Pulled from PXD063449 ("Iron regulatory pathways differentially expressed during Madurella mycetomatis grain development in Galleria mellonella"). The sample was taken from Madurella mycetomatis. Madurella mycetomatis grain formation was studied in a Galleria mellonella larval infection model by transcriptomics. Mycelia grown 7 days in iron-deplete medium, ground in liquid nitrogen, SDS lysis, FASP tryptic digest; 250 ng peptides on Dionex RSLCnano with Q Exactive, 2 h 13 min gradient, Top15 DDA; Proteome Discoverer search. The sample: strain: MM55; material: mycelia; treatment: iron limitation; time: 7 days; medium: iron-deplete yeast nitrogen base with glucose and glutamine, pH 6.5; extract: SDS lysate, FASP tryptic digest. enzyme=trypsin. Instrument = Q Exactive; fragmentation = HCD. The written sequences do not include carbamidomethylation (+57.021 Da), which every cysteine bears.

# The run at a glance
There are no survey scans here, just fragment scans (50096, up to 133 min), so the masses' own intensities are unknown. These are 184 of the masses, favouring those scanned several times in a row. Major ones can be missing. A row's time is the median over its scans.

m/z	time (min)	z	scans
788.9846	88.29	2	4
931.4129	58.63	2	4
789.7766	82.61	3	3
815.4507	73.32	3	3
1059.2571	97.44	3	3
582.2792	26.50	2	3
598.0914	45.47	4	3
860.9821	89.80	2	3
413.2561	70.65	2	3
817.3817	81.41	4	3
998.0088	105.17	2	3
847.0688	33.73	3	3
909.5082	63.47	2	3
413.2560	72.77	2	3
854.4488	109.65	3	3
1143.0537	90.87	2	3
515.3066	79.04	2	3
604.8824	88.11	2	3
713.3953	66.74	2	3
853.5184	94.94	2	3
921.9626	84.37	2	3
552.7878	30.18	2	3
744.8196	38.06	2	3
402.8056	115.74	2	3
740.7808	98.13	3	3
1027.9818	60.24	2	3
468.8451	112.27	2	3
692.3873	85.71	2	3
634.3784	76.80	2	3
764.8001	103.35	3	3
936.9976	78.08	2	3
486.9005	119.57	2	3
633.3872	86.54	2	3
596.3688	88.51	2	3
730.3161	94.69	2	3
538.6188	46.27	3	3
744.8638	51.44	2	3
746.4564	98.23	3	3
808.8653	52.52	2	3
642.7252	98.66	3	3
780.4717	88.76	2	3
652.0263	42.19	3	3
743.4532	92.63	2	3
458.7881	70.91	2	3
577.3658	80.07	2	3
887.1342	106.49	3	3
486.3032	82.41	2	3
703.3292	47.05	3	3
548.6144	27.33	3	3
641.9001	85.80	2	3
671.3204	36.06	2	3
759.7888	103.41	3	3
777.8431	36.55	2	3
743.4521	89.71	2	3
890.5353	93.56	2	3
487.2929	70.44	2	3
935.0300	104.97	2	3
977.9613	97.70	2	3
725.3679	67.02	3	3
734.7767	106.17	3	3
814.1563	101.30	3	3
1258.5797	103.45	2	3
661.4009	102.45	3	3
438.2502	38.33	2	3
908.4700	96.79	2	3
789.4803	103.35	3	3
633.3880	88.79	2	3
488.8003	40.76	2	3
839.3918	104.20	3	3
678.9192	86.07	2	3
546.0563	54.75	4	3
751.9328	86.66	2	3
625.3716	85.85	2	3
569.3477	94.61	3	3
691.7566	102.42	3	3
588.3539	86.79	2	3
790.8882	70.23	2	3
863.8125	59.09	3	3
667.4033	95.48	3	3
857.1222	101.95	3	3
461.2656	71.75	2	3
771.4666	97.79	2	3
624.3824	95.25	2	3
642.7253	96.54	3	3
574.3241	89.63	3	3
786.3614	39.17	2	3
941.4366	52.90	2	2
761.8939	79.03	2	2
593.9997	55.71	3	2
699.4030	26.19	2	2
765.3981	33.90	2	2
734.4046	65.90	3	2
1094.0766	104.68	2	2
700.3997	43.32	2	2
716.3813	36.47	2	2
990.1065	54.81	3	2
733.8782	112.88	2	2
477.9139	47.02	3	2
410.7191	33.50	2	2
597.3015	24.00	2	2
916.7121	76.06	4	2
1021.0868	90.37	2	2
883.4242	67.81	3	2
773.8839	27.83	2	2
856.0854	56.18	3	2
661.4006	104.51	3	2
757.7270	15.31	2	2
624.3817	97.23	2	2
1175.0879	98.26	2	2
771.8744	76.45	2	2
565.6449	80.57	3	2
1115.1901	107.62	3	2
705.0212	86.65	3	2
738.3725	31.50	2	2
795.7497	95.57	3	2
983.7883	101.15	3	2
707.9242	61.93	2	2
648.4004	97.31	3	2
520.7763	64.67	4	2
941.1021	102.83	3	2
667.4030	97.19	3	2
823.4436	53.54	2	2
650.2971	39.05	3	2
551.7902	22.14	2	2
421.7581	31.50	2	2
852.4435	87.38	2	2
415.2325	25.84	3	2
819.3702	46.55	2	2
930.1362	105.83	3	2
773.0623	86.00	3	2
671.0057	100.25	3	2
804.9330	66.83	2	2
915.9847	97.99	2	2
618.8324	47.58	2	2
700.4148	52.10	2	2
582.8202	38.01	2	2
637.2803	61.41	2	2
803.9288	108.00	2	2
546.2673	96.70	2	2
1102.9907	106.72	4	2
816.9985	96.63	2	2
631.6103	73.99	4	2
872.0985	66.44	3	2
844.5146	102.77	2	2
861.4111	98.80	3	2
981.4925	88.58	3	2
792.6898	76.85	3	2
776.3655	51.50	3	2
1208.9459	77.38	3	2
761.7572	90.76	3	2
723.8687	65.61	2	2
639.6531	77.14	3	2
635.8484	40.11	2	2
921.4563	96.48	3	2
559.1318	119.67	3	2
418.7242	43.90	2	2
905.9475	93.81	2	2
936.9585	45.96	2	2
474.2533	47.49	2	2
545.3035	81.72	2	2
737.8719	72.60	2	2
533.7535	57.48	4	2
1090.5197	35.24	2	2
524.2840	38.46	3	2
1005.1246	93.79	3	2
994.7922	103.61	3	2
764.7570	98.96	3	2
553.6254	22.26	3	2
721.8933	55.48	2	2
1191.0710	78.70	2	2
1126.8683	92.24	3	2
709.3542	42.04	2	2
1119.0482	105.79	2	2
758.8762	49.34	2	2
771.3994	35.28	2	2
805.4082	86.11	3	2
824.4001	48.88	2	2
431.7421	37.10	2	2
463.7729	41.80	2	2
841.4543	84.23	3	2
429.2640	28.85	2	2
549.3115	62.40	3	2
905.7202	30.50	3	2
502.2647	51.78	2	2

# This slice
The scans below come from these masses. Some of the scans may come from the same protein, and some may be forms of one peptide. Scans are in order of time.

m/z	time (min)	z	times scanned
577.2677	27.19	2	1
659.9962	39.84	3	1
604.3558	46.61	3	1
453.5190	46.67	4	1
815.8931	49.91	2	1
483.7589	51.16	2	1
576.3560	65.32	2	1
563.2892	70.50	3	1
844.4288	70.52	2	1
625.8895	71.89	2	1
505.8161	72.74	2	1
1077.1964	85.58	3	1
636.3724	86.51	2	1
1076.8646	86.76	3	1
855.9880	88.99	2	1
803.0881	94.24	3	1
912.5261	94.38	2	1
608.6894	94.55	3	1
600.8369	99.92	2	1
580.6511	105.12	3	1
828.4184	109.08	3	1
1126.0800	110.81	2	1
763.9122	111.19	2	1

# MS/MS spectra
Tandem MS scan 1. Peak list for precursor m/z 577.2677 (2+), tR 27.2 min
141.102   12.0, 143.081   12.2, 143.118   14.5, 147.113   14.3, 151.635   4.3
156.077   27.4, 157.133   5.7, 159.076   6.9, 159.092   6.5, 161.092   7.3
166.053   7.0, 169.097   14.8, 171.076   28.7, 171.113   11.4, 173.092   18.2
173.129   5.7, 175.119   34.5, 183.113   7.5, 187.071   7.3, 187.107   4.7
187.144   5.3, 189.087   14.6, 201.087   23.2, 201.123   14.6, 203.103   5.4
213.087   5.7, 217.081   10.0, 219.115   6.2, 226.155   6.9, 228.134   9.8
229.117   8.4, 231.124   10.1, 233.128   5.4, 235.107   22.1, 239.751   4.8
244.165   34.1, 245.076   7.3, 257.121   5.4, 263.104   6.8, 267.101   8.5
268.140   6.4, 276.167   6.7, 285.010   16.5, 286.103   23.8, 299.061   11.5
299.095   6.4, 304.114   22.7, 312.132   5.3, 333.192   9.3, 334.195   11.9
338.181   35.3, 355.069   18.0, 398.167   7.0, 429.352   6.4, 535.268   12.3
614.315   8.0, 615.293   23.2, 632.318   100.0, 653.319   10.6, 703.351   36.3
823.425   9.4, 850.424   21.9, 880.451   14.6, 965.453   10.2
Assigned peaks: 175.119 y1, 535.268 y4, 632.318 y5, 703.351 y6, 850.424 y7, 965.453 y8, 189.087 b2, 304.114 b3, 615.293 y5-NH3, 171.076 b2-H2O, 286.103 b3-H2O, 161.092 a2
Suggested sequence: STDFAPTMQR, almost certain, 99%

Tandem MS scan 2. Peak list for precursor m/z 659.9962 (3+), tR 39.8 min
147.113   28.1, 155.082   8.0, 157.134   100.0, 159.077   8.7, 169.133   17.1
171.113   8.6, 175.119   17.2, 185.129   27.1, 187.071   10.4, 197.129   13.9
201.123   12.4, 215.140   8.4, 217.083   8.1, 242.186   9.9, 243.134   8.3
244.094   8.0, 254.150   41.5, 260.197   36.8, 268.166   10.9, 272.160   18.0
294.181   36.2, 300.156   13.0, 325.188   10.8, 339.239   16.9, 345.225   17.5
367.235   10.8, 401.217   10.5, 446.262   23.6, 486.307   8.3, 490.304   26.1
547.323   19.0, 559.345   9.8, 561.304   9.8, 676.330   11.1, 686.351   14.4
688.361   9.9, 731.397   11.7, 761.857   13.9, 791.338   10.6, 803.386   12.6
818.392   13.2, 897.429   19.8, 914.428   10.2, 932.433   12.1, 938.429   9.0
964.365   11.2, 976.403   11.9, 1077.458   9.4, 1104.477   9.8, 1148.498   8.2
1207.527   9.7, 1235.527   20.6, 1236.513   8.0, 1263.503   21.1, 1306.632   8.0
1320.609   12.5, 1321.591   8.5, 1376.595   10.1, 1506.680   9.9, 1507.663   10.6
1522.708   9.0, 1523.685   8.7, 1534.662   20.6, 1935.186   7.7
Assigned peaks: 147.113 y1, 260.197 y2, 446.262 y4, 559.345 y5, 1306.632 y11, 1522.708 y13, 761.857 y13++, 818.392 y14++, 897.429 y16++, 185.129 b2, 272.160 b3, 242.186 y2-H2O, 401.217 y7-NH3++, 254.150 b3-H2O, 325.188 b4-H2O, 157.134 a2, 300.156 internal-IGE
Suggested sequence: AISAISEGCRDQMIGELK, almost certain, 99%

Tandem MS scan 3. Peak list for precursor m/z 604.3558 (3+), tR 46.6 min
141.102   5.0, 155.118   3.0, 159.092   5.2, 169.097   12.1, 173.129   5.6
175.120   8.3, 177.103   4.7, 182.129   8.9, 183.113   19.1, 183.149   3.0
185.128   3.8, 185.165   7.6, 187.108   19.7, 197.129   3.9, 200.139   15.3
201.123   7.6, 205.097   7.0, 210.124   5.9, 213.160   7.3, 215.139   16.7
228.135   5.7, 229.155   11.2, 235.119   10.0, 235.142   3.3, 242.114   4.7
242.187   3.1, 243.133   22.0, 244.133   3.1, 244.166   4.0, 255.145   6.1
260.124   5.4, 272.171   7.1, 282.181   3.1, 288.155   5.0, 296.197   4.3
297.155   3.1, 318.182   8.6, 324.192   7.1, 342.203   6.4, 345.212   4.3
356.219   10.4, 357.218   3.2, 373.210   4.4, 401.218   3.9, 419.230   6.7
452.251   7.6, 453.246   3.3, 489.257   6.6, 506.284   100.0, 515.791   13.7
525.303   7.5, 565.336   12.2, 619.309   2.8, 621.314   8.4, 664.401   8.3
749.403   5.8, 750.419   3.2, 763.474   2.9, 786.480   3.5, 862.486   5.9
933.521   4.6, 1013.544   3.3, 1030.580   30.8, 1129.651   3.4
Assigned peaks: 175.120 y1, 272.171 y2, 506.284 y4, 621.314 y5, 749.403 y6, 862.486 y7, 933.521 y8, 1030.580 y9, 515.791 y9++, 1129.651 y10, 565.336 y10++, 228.135 b2, 255.145 y2-NH3, 489.257 y4-NH3, 1013.544 y9-NH3, 210.124 b2-H2O, 324.192 b3-NH3, 452.251 b4-H2O, 664.401 b6-H2O, 763.474 b7-H2O, 200.139 a2, 141.102 internal-PA-CO, 169.097 internal-PA, 185.128 internal-AL, 185.165 internal-VL-CO, 197.129 internal-VP, 213.160 internal-VL, 215.139 internal-LE-CO, 235.119 internal-PH, 242.187 internal-LK, 243.133 internal-LE, 282.181 internal-PAL, 296.197 internal-VVP, 342.203 internal-VLE, 356.219 internal-LEL, 525.303 internal-PALKD
Suggested sequence: QVLELVVPALKDPHPR, almost certain, 99%

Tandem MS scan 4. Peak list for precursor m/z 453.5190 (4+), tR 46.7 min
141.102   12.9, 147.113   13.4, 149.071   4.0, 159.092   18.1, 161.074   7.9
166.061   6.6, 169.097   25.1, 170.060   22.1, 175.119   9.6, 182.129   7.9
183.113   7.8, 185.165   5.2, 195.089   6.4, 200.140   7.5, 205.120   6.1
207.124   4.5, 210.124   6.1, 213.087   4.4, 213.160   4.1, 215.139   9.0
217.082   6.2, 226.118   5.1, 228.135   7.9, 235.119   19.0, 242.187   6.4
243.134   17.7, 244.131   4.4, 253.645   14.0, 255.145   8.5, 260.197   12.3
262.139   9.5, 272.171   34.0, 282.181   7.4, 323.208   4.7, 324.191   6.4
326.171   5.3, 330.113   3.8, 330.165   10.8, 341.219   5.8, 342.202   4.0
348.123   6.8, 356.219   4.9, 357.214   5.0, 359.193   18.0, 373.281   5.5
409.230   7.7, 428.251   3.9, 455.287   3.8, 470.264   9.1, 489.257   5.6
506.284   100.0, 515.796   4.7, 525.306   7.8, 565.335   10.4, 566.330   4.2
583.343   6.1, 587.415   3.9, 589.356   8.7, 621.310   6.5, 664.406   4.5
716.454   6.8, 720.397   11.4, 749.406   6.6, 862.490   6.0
The same neutral mass as scan 3, at another charge and at about the same time. Shared peaks include scan 3's y1, y2, y4, y5, y6, y7, y9++ and y10++.
Assigned peaks: 175.119 y1, 272.171 y2, 409.230 y3, 205.120 y3++, 506.284 y4, 253.645 y4++, 621.310 y5, 749.406 y6, 862.490 y7, 515.796 y9++, 565.335 y10++, 228.135 b2, 341.219 b3, 470.264 b4, 583.343 b5, 255.145 y2-NH3, 489.257 y4-NH3, 210.124 b2-H2O, 323.208 b3-H2O, 324.191 b3-NH3, 664.406 b6-H2O, 200.140 a2, 141.102 internal-PA-CO, 169.097 internal-PA, 185.165 internal-VL-CO, 207.124 internal-PH-CO, 213.087 internal-DP, 213.160 internal-VL, 215.139 internal-LE-CO, 235.119 internal-PH, 242.187 internal-LK, 243.134 internal-LE, 244.131 internal-KD, 282.181 internal-PAL, 342.202 internal-VLE, 356.219 internal-LEL, 357.214 internal-LKD, 428.251 internal-ALKD, 455.287 internal-VLEL, 525.306 internal-PALKD
Suggested sequence: QVLELVVPALKDPHPR, almost certain, 99%

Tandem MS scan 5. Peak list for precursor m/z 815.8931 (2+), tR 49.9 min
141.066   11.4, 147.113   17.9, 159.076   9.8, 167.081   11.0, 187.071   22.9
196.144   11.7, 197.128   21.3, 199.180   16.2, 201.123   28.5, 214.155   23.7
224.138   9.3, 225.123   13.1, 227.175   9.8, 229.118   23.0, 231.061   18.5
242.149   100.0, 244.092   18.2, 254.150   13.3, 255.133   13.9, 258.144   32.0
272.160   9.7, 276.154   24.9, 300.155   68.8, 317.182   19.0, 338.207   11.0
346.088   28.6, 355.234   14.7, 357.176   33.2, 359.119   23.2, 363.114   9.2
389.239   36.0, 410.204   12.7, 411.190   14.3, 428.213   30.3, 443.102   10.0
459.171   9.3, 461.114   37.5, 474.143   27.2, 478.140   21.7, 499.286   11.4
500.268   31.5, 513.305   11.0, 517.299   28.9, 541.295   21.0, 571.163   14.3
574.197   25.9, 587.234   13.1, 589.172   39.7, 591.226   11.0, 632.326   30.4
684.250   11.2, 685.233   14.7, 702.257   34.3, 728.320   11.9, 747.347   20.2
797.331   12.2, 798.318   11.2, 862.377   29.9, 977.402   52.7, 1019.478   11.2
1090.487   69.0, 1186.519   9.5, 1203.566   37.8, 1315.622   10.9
Assigned peaks: 147.113 y1, 276.154 y2, 389.239 y3, 517.299 y4, 632.326 y5, 747.347 y6, 862.377 y7, 977.402 y8, 1090.487 y9, 1203.566 y10, 187.071 b2, 300.155 b3, 428.213 b4, 541.295 b5, 258.144 y2-H2O, 499.286 y4-H2O, 500.268 y4-NH3, 410.204 b4-H2O, 411.190 b4-NH3, 159.076 a2, 272.160 a3, 513.305 a5, 199.180 internal-LL-CO, 201.123 internal-DI-CO, 214.155 internal-IQ-CO, 227.175 internal-LL, 229.118 internal-DI, 231.061 internal-DD, 242.149 internal-IQ, 244.092 internal-DQ, 346.088 internal-DDD, 355.234 internal-IQL, 357.176 internal-DIQ, 359.119 internal-DDQ, 459.171 internal-LDDD, 461.114 internal-DDDD, 474.143 internal-DDDQ
Suggested sequence: ADIQLLDDDDQIEK, almost certain, 99%

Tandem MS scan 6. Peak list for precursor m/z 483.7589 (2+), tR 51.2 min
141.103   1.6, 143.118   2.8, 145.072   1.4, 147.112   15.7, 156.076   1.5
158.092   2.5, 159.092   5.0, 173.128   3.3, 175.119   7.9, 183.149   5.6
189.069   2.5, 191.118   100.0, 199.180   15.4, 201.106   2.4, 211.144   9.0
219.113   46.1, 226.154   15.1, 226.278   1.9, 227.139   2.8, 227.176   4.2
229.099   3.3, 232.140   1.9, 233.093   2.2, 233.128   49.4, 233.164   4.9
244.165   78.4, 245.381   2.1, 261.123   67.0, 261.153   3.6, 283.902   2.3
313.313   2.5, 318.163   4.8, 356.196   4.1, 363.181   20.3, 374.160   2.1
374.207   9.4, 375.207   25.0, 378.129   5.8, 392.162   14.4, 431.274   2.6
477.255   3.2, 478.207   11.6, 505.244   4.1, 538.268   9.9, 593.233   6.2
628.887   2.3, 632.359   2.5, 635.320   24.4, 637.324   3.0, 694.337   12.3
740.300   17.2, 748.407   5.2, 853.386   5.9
Assigned peaks: 147.112 y1, 244.165 y2, 375.207 y3, 538.268 y4, 635.320 y5, 318.163 y5++, 748.407 y6, 219.113 b2, 226.154 y2-H2O, 227.139 y2-NH3, 261.123 y4-NH3++, 191.118 a2, 183.149 internal-LP-CO, 201.106 internal-MP-CO, 211.144 internal-LP, 229.099 internal-MP, 374.207 internal-LPY, 392.162 internal-PYM, 505.244 internal-LPYM
Suggested sequence: AFLPYMPK, almost certain, 99%

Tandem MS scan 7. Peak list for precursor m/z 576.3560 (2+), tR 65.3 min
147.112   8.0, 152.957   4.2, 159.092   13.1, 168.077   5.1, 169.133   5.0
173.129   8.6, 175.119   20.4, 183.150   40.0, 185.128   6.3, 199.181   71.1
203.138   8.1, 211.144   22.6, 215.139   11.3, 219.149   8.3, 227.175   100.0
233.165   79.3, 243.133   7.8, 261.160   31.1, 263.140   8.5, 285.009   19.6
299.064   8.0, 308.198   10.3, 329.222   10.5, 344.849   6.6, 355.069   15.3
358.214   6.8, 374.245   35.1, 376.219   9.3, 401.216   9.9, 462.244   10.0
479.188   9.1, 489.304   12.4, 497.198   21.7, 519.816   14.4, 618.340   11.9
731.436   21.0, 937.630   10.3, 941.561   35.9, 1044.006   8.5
Assigned peaks: 147.112 y1, 376.219 y4, 489.304 y5, 618.340 y6, 731.436 y7, 941.561 y9, 519.816 y10++, 211.144 b2, 308.198 b3, 358.214 y4-H2O, 183.150 a2
Suggested sequence: LPPLLELASAK, almost certain, 99%

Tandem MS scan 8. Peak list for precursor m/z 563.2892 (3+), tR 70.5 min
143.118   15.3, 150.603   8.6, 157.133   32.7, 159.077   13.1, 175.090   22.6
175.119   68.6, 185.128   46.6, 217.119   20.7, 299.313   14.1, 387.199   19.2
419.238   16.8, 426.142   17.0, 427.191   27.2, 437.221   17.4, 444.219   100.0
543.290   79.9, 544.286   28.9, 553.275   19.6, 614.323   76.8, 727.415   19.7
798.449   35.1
Assigned peaks: 175.119 y1, 387.199 y3, 444.219 y4, 543.290 y5, 614.323 y6, 727.415 y7, 798.449 y8, 427.191 y4-NH3, 175.090 a2, 157.133 internal-IA-CO, 185.128 internal-IA
Suggested sequence: AMECATLIALAVGPDR, highly likely, 90%

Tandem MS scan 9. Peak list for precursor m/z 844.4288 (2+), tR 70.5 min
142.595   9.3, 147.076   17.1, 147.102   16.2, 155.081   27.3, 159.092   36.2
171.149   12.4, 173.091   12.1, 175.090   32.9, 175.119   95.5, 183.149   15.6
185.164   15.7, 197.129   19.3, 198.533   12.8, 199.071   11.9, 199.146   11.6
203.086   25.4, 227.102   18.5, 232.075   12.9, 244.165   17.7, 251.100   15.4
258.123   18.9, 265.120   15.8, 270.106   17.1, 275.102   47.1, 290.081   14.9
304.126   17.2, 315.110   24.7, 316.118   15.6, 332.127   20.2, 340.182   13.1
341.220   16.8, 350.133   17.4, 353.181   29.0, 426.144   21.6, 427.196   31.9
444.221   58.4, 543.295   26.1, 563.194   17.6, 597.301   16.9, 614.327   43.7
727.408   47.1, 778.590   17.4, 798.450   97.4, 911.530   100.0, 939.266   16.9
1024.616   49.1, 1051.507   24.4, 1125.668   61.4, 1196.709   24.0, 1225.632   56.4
Same neutral mass as scan 8, at another charge and at about the same time. Recurring here: that scan's y1, y4, y5, y6, y7 and y8.
Assigned peaks: 175.119 y1, 444.221 y4, 543.295 y5, 614.327 y6, 727.408 y7, 798.450 y8, 911.530 y9, 1024.616 y10, 1125.668 y11, 1196.709 y12, 203.086 b2, 332.127 b3, 563.194 b5, 427.196 y4-NH3, 597.301 y6-NH3, 175.090 a2, 155.081 internal-GP, 173.091 internal-AT, 232.075 internal-CA, 290.081 internal-EC, 341.220 internal-LAVG
Suggested sequence: AMECATLIALAVGPDR, almost certain, 99%

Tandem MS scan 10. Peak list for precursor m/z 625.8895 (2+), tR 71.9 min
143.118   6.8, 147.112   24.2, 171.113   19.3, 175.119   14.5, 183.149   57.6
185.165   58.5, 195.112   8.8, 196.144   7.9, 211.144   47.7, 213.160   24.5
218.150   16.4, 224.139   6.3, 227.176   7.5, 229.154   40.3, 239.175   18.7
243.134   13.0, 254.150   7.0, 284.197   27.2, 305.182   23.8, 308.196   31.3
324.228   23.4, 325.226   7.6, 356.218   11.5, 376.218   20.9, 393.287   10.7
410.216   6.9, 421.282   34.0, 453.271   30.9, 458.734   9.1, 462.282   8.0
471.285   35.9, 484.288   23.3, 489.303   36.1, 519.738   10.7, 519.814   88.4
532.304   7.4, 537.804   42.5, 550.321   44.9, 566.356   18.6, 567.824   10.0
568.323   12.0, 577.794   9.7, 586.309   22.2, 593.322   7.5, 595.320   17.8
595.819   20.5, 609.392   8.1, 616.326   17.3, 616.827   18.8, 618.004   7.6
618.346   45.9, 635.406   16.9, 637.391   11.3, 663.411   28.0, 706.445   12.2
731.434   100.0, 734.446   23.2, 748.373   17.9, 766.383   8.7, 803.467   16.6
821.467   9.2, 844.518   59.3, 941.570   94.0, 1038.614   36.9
Compared with scan 7, this peptide measures about 99.07 Da heavier. The peaks in common include scan 7's y1, y4, y5, y6, y7, y9 and y10++.
Assigned peaks: 147.112 y1, 218.150 y2, 305.182 y3, 376.218 y4, 489.303 y5, 618.346 y6, 731.434 y7, 844.518 y8, 941.570 y9, 471.285 y9++, 1038.614 y10, 519.814 y10++, 213.160 b2, 462.282 y9-H2O++, 185.165 a2, 183.149 internal-LP-CO, 195.112 internal-PP, 211.144 internal-LP, 227.176 internal-LL, 243.134 internal-LE, 308.196 internal-LPP, 324.228 internal-PLL, 356.218 internal-LLE, 421.282 internal-LPPL, 453.271 internal-PLLE, 550.321 internal-PPLLE, 566.356 internal-PLLEL, 637.391 internal-PLLELA, 663.411 internal-PPLLEL
Suggested sequence: VLPPLLELASAK, almost certain, 99%

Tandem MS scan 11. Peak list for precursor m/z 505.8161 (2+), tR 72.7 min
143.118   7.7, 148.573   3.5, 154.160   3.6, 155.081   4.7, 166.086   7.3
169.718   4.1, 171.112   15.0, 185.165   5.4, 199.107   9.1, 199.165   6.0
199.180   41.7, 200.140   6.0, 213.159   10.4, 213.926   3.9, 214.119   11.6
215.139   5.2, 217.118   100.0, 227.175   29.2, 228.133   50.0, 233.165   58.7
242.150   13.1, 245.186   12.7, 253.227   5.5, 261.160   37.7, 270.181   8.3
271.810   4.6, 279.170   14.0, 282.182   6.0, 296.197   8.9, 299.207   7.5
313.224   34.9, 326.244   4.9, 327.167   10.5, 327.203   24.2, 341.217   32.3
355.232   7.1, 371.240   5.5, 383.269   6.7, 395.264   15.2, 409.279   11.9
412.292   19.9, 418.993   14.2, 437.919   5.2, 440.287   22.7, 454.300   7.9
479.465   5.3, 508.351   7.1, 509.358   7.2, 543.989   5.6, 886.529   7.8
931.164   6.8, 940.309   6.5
Assigned peaks: 217.118 y2, 171.112 b2, 228.133 b3, 341.217 b4, 440.287 b5, 199.107 y2-H2O, 327.167 y3-H2O, 143.118 a2, 200.140 a3, 313.224 a4, 412.292 a5, 270.181 internal-GLV, 326.244 internal-LVI, 327.203 internal-GGLV, 355.232 internal-ILQ, 454.300 internal-VILQ
Suggested sequence: LGGLVILQPT, almost certain, 99%

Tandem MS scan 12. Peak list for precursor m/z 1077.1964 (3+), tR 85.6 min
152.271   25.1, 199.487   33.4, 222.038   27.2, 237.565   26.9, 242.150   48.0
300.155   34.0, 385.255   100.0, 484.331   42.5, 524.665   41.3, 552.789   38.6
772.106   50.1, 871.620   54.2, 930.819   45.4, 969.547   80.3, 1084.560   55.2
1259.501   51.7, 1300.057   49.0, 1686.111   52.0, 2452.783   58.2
Assigned peaks: 385.255 y3, 484.331 y4, 969.547 y8, 1084.560 y9, 300.155 b3
Suggested sequence: ADIQLLDDDDQIEKFQQEDGWELVPLR via the M+1 peak, about even, 60%

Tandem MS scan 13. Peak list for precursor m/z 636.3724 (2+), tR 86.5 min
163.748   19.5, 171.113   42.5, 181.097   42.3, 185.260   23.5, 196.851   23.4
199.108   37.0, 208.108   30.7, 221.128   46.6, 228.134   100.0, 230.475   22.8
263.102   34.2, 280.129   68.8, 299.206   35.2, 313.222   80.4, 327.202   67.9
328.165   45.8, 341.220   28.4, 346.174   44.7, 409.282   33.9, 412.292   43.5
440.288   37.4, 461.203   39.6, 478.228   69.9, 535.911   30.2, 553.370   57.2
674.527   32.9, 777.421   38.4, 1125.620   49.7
Compared with scan 11, this peptide measures about 261.11 Da heavier. Shared peaks include scan 11's b2, b3, b4 and b5. Shifted by that mass: that scan's y2 to 478.228 (y4 here).
Assigned peaks: 280.129 y2, 478.228 y4, 171.113 b2, 228.134 b3, 341.220 b4, 440.288 b5, 553.370 b6, 263.102 y2-NH3, 461.203 y4-NH3, 313.222 a4, 412.292 a5, 327.202 internal-GGLV, 328.165 internal-PTF-H2O, 346.174 internal-PTF
Suggested sequence: LGGLVILQPTFN, almost certain, 99%

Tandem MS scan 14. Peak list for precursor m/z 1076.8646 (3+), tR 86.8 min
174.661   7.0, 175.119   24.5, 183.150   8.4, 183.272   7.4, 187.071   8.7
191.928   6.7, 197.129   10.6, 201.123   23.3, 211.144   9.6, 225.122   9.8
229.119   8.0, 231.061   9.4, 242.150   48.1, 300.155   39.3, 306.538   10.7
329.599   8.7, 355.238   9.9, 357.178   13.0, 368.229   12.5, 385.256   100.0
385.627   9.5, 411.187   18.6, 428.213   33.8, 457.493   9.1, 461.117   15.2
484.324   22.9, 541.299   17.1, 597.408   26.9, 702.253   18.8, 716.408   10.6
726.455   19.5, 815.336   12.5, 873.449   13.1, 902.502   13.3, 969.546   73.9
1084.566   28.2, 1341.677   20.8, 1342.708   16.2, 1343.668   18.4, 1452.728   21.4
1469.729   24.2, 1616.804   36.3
Compared with scan 5, the neutral mass is about 1597.80 Da heavier. The peaks in common include scan 5's b2, b3, b4 and b5.
Assigned peaks: 175.119 y1, 385.256 y3, 484.324 y4, 597.408 y5, 726.455 y6, 969.546 y8, 1341.677 y11, 1469.729 y12, 1616.804 y13, 187.071 b2, 300.155 b3, 428.213 b4, 541.299 b5, 368.229 y3-NH3, 411.187 b4-NH3, 183.150 internal-PL-CO, 197.129 internal-VP, 201.123 internal-DI-CO, 211.144 internal-PL, 229.119 internal-DI, 231.061 internal-DD, 242.150 internal-IQ, 357.178 internal-DIQ, 461.117 internal-DDDD
Suggested sequence: ADIQLLDDDDQIEKFQQEDGWELVPLR, almost certain, 99%

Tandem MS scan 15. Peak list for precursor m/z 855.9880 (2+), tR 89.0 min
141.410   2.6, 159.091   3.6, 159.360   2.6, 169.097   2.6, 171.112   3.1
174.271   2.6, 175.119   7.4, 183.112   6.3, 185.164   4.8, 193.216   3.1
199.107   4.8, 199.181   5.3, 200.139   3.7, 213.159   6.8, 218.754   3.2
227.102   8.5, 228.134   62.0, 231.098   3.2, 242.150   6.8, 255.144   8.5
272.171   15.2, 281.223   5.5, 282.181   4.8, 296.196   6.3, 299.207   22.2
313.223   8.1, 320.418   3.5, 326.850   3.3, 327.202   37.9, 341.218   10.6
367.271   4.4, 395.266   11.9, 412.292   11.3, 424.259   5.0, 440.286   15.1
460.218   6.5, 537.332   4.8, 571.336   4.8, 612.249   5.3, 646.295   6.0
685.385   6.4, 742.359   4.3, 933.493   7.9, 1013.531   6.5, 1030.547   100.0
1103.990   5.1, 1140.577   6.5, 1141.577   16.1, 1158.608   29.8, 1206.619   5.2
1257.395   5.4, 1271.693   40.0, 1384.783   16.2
Assigned peaks: 175.119 y1, 272.171 y2, 571.336 y4, 685.385 y5, 933.493 y7, 1030.547 y8, 1158.608 y9, 1271.693 y10, 1384.783 y11, 228.134 b3, 327.202 b4, 440.286 b5, 255.144 y2-NH3, 1013.531 y8-NH3, 1141.577 y9-NH3, 200.139 a3, 299.207 a4, 412.292 a5, 171.112 internal-GL, 185.164 internal-LV-CO, 199.107 internal-PT, 213.159 internal-LV, 242.150 internal-LQ, 460.218 internal-PTFN, 646.295 internal-PTFNW, 159.091 immonium W
Suggested sequence: GGLVILQPTFNWLPR, almost certain, 99%

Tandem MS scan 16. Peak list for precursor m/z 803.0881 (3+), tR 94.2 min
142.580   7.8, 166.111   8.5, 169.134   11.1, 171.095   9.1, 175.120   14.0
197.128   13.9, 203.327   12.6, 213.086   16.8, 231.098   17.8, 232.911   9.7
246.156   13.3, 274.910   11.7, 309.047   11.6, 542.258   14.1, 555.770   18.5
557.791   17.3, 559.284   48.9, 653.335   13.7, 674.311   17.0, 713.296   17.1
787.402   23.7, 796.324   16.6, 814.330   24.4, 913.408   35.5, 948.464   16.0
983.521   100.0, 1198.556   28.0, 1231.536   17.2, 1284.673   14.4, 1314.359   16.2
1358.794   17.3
Assigned peaks: 175.120 y1, 246.156 y2, 559.284 y5, 674.311 y6, 787.402 y7, 983.521 y9, 713.296 b5, 814.330 b6, 913.408 b7, 542.258 y5-NH3, 796.324 b6-H2O, 169.134 internal-PV-CO, 197.128 internal-PV
Suggested sequence: RDYYDTVLTAILPVLDSPEAR, almost certain, 99%

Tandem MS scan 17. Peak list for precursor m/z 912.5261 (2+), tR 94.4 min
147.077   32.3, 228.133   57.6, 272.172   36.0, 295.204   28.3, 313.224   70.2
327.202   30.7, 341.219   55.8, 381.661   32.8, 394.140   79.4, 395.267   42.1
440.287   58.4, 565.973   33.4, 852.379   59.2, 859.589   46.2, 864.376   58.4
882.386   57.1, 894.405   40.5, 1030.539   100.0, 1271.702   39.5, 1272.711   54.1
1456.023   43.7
Compared with scan 15, this peptide measures about 113.08 Da heavier. Shared peaks include scan 15's y2, y8 and y10. Moved by the same mass: that scan's b3 to 341.219 (b4 here), b4 to 440.287 (b5 here).
Assigned peaks: 272.172 y2, 1030.539 y8, 1271.702 y10, 228.133 b3, 341.219 b4, 440.287 b5, 313.224 a4, 327.202 internal-GGLV, 1272.711 y10 13C
Suggested sequence: LGGLVILQPTFNWLPR, highly likely, 90%

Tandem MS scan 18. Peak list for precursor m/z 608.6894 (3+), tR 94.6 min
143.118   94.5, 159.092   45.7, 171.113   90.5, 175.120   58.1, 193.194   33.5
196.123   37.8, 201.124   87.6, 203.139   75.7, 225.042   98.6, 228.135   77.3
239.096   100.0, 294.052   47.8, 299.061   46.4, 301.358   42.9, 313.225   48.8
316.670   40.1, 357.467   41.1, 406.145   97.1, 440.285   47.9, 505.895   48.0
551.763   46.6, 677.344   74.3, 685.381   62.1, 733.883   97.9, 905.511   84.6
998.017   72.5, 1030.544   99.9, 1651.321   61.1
Same neutral mass as scan 17, at another charge and at about the same time. Shared peaks include that scan's b3, b5 and y8.
Assigned peaks: 175.120 y1, 685.381 y5, 1030.544 y8, 171.113 b2, 228.135 b3, 440.285 b5, 143.118 a2, 159.092 immonium W
Suggested sequence: LGGLVILQPTFNWLPR, highly likely, 90%

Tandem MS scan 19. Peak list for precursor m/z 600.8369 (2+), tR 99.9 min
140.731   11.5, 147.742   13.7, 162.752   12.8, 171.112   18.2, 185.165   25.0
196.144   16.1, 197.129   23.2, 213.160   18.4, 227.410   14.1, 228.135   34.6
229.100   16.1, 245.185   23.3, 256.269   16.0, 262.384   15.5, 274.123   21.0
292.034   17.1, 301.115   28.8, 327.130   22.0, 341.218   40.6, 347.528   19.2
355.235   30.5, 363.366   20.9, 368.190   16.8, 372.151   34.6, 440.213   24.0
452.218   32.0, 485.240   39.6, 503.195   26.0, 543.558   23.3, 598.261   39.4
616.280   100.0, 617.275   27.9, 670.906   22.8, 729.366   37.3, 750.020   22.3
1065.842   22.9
Assigned peaks: 245.185 y2, 171.112 b2, 228.135 b3, 485.240 b6, 616.280 b7, 729.366 b8, 355.235 y3-H2O, 598.261 b7-H2O, 274.123 internal-AAM, 301.115 internal-GGDA, 341.218 internal-LVQ
Suggested sequence: LGGDAAMLVQLL, almost certain, 99%

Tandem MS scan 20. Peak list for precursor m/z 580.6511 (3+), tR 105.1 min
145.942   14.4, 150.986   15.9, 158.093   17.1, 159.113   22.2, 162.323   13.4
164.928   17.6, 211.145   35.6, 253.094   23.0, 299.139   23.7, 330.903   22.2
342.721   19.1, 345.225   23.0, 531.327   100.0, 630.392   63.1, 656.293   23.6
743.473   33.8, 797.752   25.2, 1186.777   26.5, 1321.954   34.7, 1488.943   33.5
Assigned peaks: 345.225 y3, 531.327 y5, 630.392 y6, 743.473 y7, 656.293 b5, 158.093 y1-NH3, 299.139 a2, 211.145 internal-PL
Suggested sequence: YYDTLMPLLVSVLGR, highly likely, 90%

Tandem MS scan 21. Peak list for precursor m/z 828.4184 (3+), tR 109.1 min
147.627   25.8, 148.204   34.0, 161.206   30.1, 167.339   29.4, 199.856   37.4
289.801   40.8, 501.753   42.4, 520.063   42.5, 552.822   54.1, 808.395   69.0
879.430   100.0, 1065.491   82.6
Assigned peaks: 808.395 y7, 879.430 y8, 1065.491 y10
Suggested sequence: YVQEQALSTIATIADAAEQAFSR, about even, 60%

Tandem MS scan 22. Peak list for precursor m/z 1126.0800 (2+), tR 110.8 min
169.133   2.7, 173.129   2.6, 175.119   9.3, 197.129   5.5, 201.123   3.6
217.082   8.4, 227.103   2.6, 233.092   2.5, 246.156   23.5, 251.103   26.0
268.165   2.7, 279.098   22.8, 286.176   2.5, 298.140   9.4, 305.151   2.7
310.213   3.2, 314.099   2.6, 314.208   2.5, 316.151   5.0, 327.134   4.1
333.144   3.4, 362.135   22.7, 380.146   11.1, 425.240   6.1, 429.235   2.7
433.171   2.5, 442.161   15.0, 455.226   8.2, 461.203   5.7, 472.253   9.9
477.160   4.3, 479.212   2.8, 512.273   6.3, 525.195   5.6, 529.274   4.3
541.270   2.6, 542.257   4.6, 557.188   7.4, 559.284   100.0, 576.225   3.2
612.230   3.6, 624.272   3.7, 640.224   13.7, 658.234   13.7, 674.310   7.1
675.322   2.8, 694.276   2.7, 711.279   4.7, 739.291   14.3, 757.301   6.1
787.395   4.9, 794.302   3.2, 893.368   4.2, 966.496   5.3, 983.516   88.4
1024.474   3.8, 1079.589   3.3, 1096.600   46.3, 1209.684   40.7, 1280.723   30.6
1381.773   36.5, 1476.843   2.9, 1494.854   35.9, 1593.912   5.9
Compared with scan 16, this peptide measures about 156.10 Da lighter. Recurring here: that scan's y1, y2, y5, y6, y7 and y9. Shifted by that mass: that scan's b5 to 557.188 (b4 here), b6 to 658.234 (b5 here), b7 to 757.301 (b6 here).
Assigned peaks: 175.119 y1, 246.156 y2, 472.253 y4, 559.284 y5, 674.310 y6, 787.395 y7, 983.516 y9, 1096.600 y10, 1209.684 y11, 1280.723 y12, 1381.773 y13, 1494.854 y14, 1593.912 y15, 279.098 b2, 442.161 b3, 557.188 b4, 658.234 b5, 757.301 b6, 455.226 y4-NH3, 541.270 y5-H2O, 542.257 y5-NH3, 966.496 y9-NH3, 1476.843 y14-H2O, 640.224 b5-H2O, 739.291 b6-H2O, 251.103 a2, 169.133 internal-PV-CO, 173.129 internal-TV-CO, 197.129 internal-PV, 201.123 internal-TV, 217.082 internal-DT, 227.103 internal-PE, 268.165 internal-LTA-H2O, 286.176 internal-LTA, 298.140 internal-PEA, 310.213 internal-LPV, 314.208 internal-TVL, 316.151 internal-DTV, 327.134 internal-YY, 362.135 internal-YDT-H2O, 380.146 internal-YDT, 425.240 internal-PVLD, 429.235 internal-DTVL, 479.212 internal-YDTV, 512.273 internal-PVLDS
Suggested sequence: DYYDTVLTAILPVLDSPEAR, almost certain, 99%

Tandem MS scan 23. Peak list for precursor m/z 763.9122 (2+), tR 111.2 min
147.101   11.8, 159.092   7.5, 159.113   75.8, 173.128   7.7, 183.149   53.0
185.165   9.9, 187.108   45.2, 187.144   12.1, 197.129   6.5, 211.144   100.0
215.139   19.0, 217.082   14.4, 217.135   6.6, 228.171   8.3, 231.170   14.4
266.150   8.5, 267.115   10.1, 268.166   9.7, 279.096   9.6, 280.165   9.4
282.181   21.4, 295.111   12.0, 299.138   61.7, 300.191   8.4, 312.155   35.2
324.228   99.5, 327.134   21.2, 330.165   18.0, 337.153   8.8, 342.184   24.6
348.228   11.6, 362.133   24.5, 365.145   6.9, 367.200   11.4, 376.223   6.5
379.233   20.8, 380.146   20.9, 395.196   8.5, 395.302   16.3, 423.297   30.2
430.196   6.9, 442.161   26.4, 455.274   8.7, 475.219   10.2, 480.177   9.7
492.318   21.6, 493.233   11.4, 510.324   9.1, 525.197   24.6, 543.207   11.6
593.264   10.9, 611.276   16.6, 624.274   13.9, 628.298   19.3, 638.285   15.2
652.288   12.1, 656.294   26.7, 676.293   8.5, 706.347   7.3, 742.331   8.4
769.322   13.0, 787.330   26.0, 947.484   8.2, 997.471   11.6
Assigned peaks: 231.170 y2, 327.134 b2, 442.161 b3, 543.207 b4, 656.294 b5, 787.330 b6, 997.471 b8, 300.191 y3-H2O, 525.197 b4-H2O, 638.285 b5-H2O, 769.322 b6-H2O, 299.138 a2, 628.298 a5, 312.155 internal-DTL-H2O, 324.228 internal-PLL, 330.165 internal-DTL, 342.184 internal-LMP, 362.133 internal-YDT-H2O, 380.146 internal-YDT, 423.297 internal-PLLV, 493.233 internal-YDTL
Suggested sequence: YYDTLMPLLVSVL, almost certain, 99%

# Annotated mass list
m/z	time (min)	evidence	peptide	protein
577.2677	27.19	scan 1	STDFAPTMQR	Importin subunit beta-3 (A0A175VUR9)
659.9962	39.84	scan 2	AISAISEGCRDQMIGELK	Importin subunit beta-3 (A0A175VUR9)
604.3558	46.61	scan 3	QVLELVVPALKDPHPR	Importin subunit beta-3 (A0A175VUR9)
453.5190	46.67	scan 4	QVLELVVPALKDPHPR	Importin subunit beta-3 (A0A175VUR9)
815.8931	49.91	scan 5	ADIQLLDDDDQIEK	Importin subunit beta-3 (A0A175VUR9)
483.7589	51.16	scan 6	AFLPYMPK	Importin subunit beta-3 (A0A175VUR9)
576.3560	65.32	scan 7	LPPLLELASAK	Importin subunit beta-3 (A0A175VUR9)
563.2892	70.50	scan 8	AMECATLIALAVGPDR	Importin subunit beta-3 (A0A175VUR9)
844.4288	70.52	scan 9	AMECATLIALAVGPDR	Importin subunit beta-3 (A0A175VUR9)
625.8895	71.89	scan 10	VLPPLLELASAK	Importin subunit beta-3 (A0A175VUR9)
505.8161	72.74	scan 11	LGGLVILQPT	Importin subunit beta-3 (A0A175VUR9)
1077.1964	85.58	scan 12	ADIQLLDDDDQIEKFQQEDGWELVPLR via the M+1 peak (uncertain)	Importin subunit beta-3 (A0A175VUR9), if the peptide is right
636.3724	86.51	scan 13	LGGLVILQPTFN	Importin subunit beta-3 (A0A175VUR9)
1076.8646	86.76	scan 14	ADIQLLDDDDQIEKFQQEDGWELVPLR	Importin subunit beta-3 (A0A175VUR9)
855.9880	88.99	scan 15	GGLVILQPTFNWLPR	Importin subunit beta-3 (A0A175VUR9)
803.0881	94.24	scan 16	RDYYDTVLTAILPVLDSPEAR	Importin subunit beta-3 (A0A175VUR9)
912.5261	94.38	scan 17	LGGLVILQPTFNWLPR	Importin subunit beta-3 (A0A175VUR9)
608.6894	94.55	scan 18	LGGLVILQPTFNWLPR	Importin subunit beta-3 (A0A175VUR9)
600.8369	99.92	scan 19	LGGDAAMLVQLL	Importin subunit beta-3 (A0A175VUR9)
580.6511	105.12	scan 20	YYDTLMPLLVSVLGR	Importin subunit beta-3 (A0A175VUR9)
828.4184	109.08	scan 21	YVQEQALSTIATIADAAEQAFSR (uncertain)	Importin subunit beta-3 (A0A175VUR9), if the peptide is right
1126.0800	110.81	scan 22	DYYDTVLTAILPVLDSPEAR	Importin subunit beta-3 (A0A175VUR9)
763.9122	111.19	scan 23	YYDTLMPLLVSVL	Importin subunit beta-3 (A0A175VUR9)

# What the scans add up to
- Scans 1, 2, 3, 4, 5, 6, 7, 8, 9, 10, 11, 13, 14, 15, 16, 17, 18, 19, 20, 22 and 23: 18 peptides of Importin subunit beta-3 (MMYC01_207965, A0A175VUR9). These scans cover residues 361-376, 392-425, 438-467, 532-546, 559-586 and 618-664 of its 1097 residues. Scans 12 and 21 may belong here too.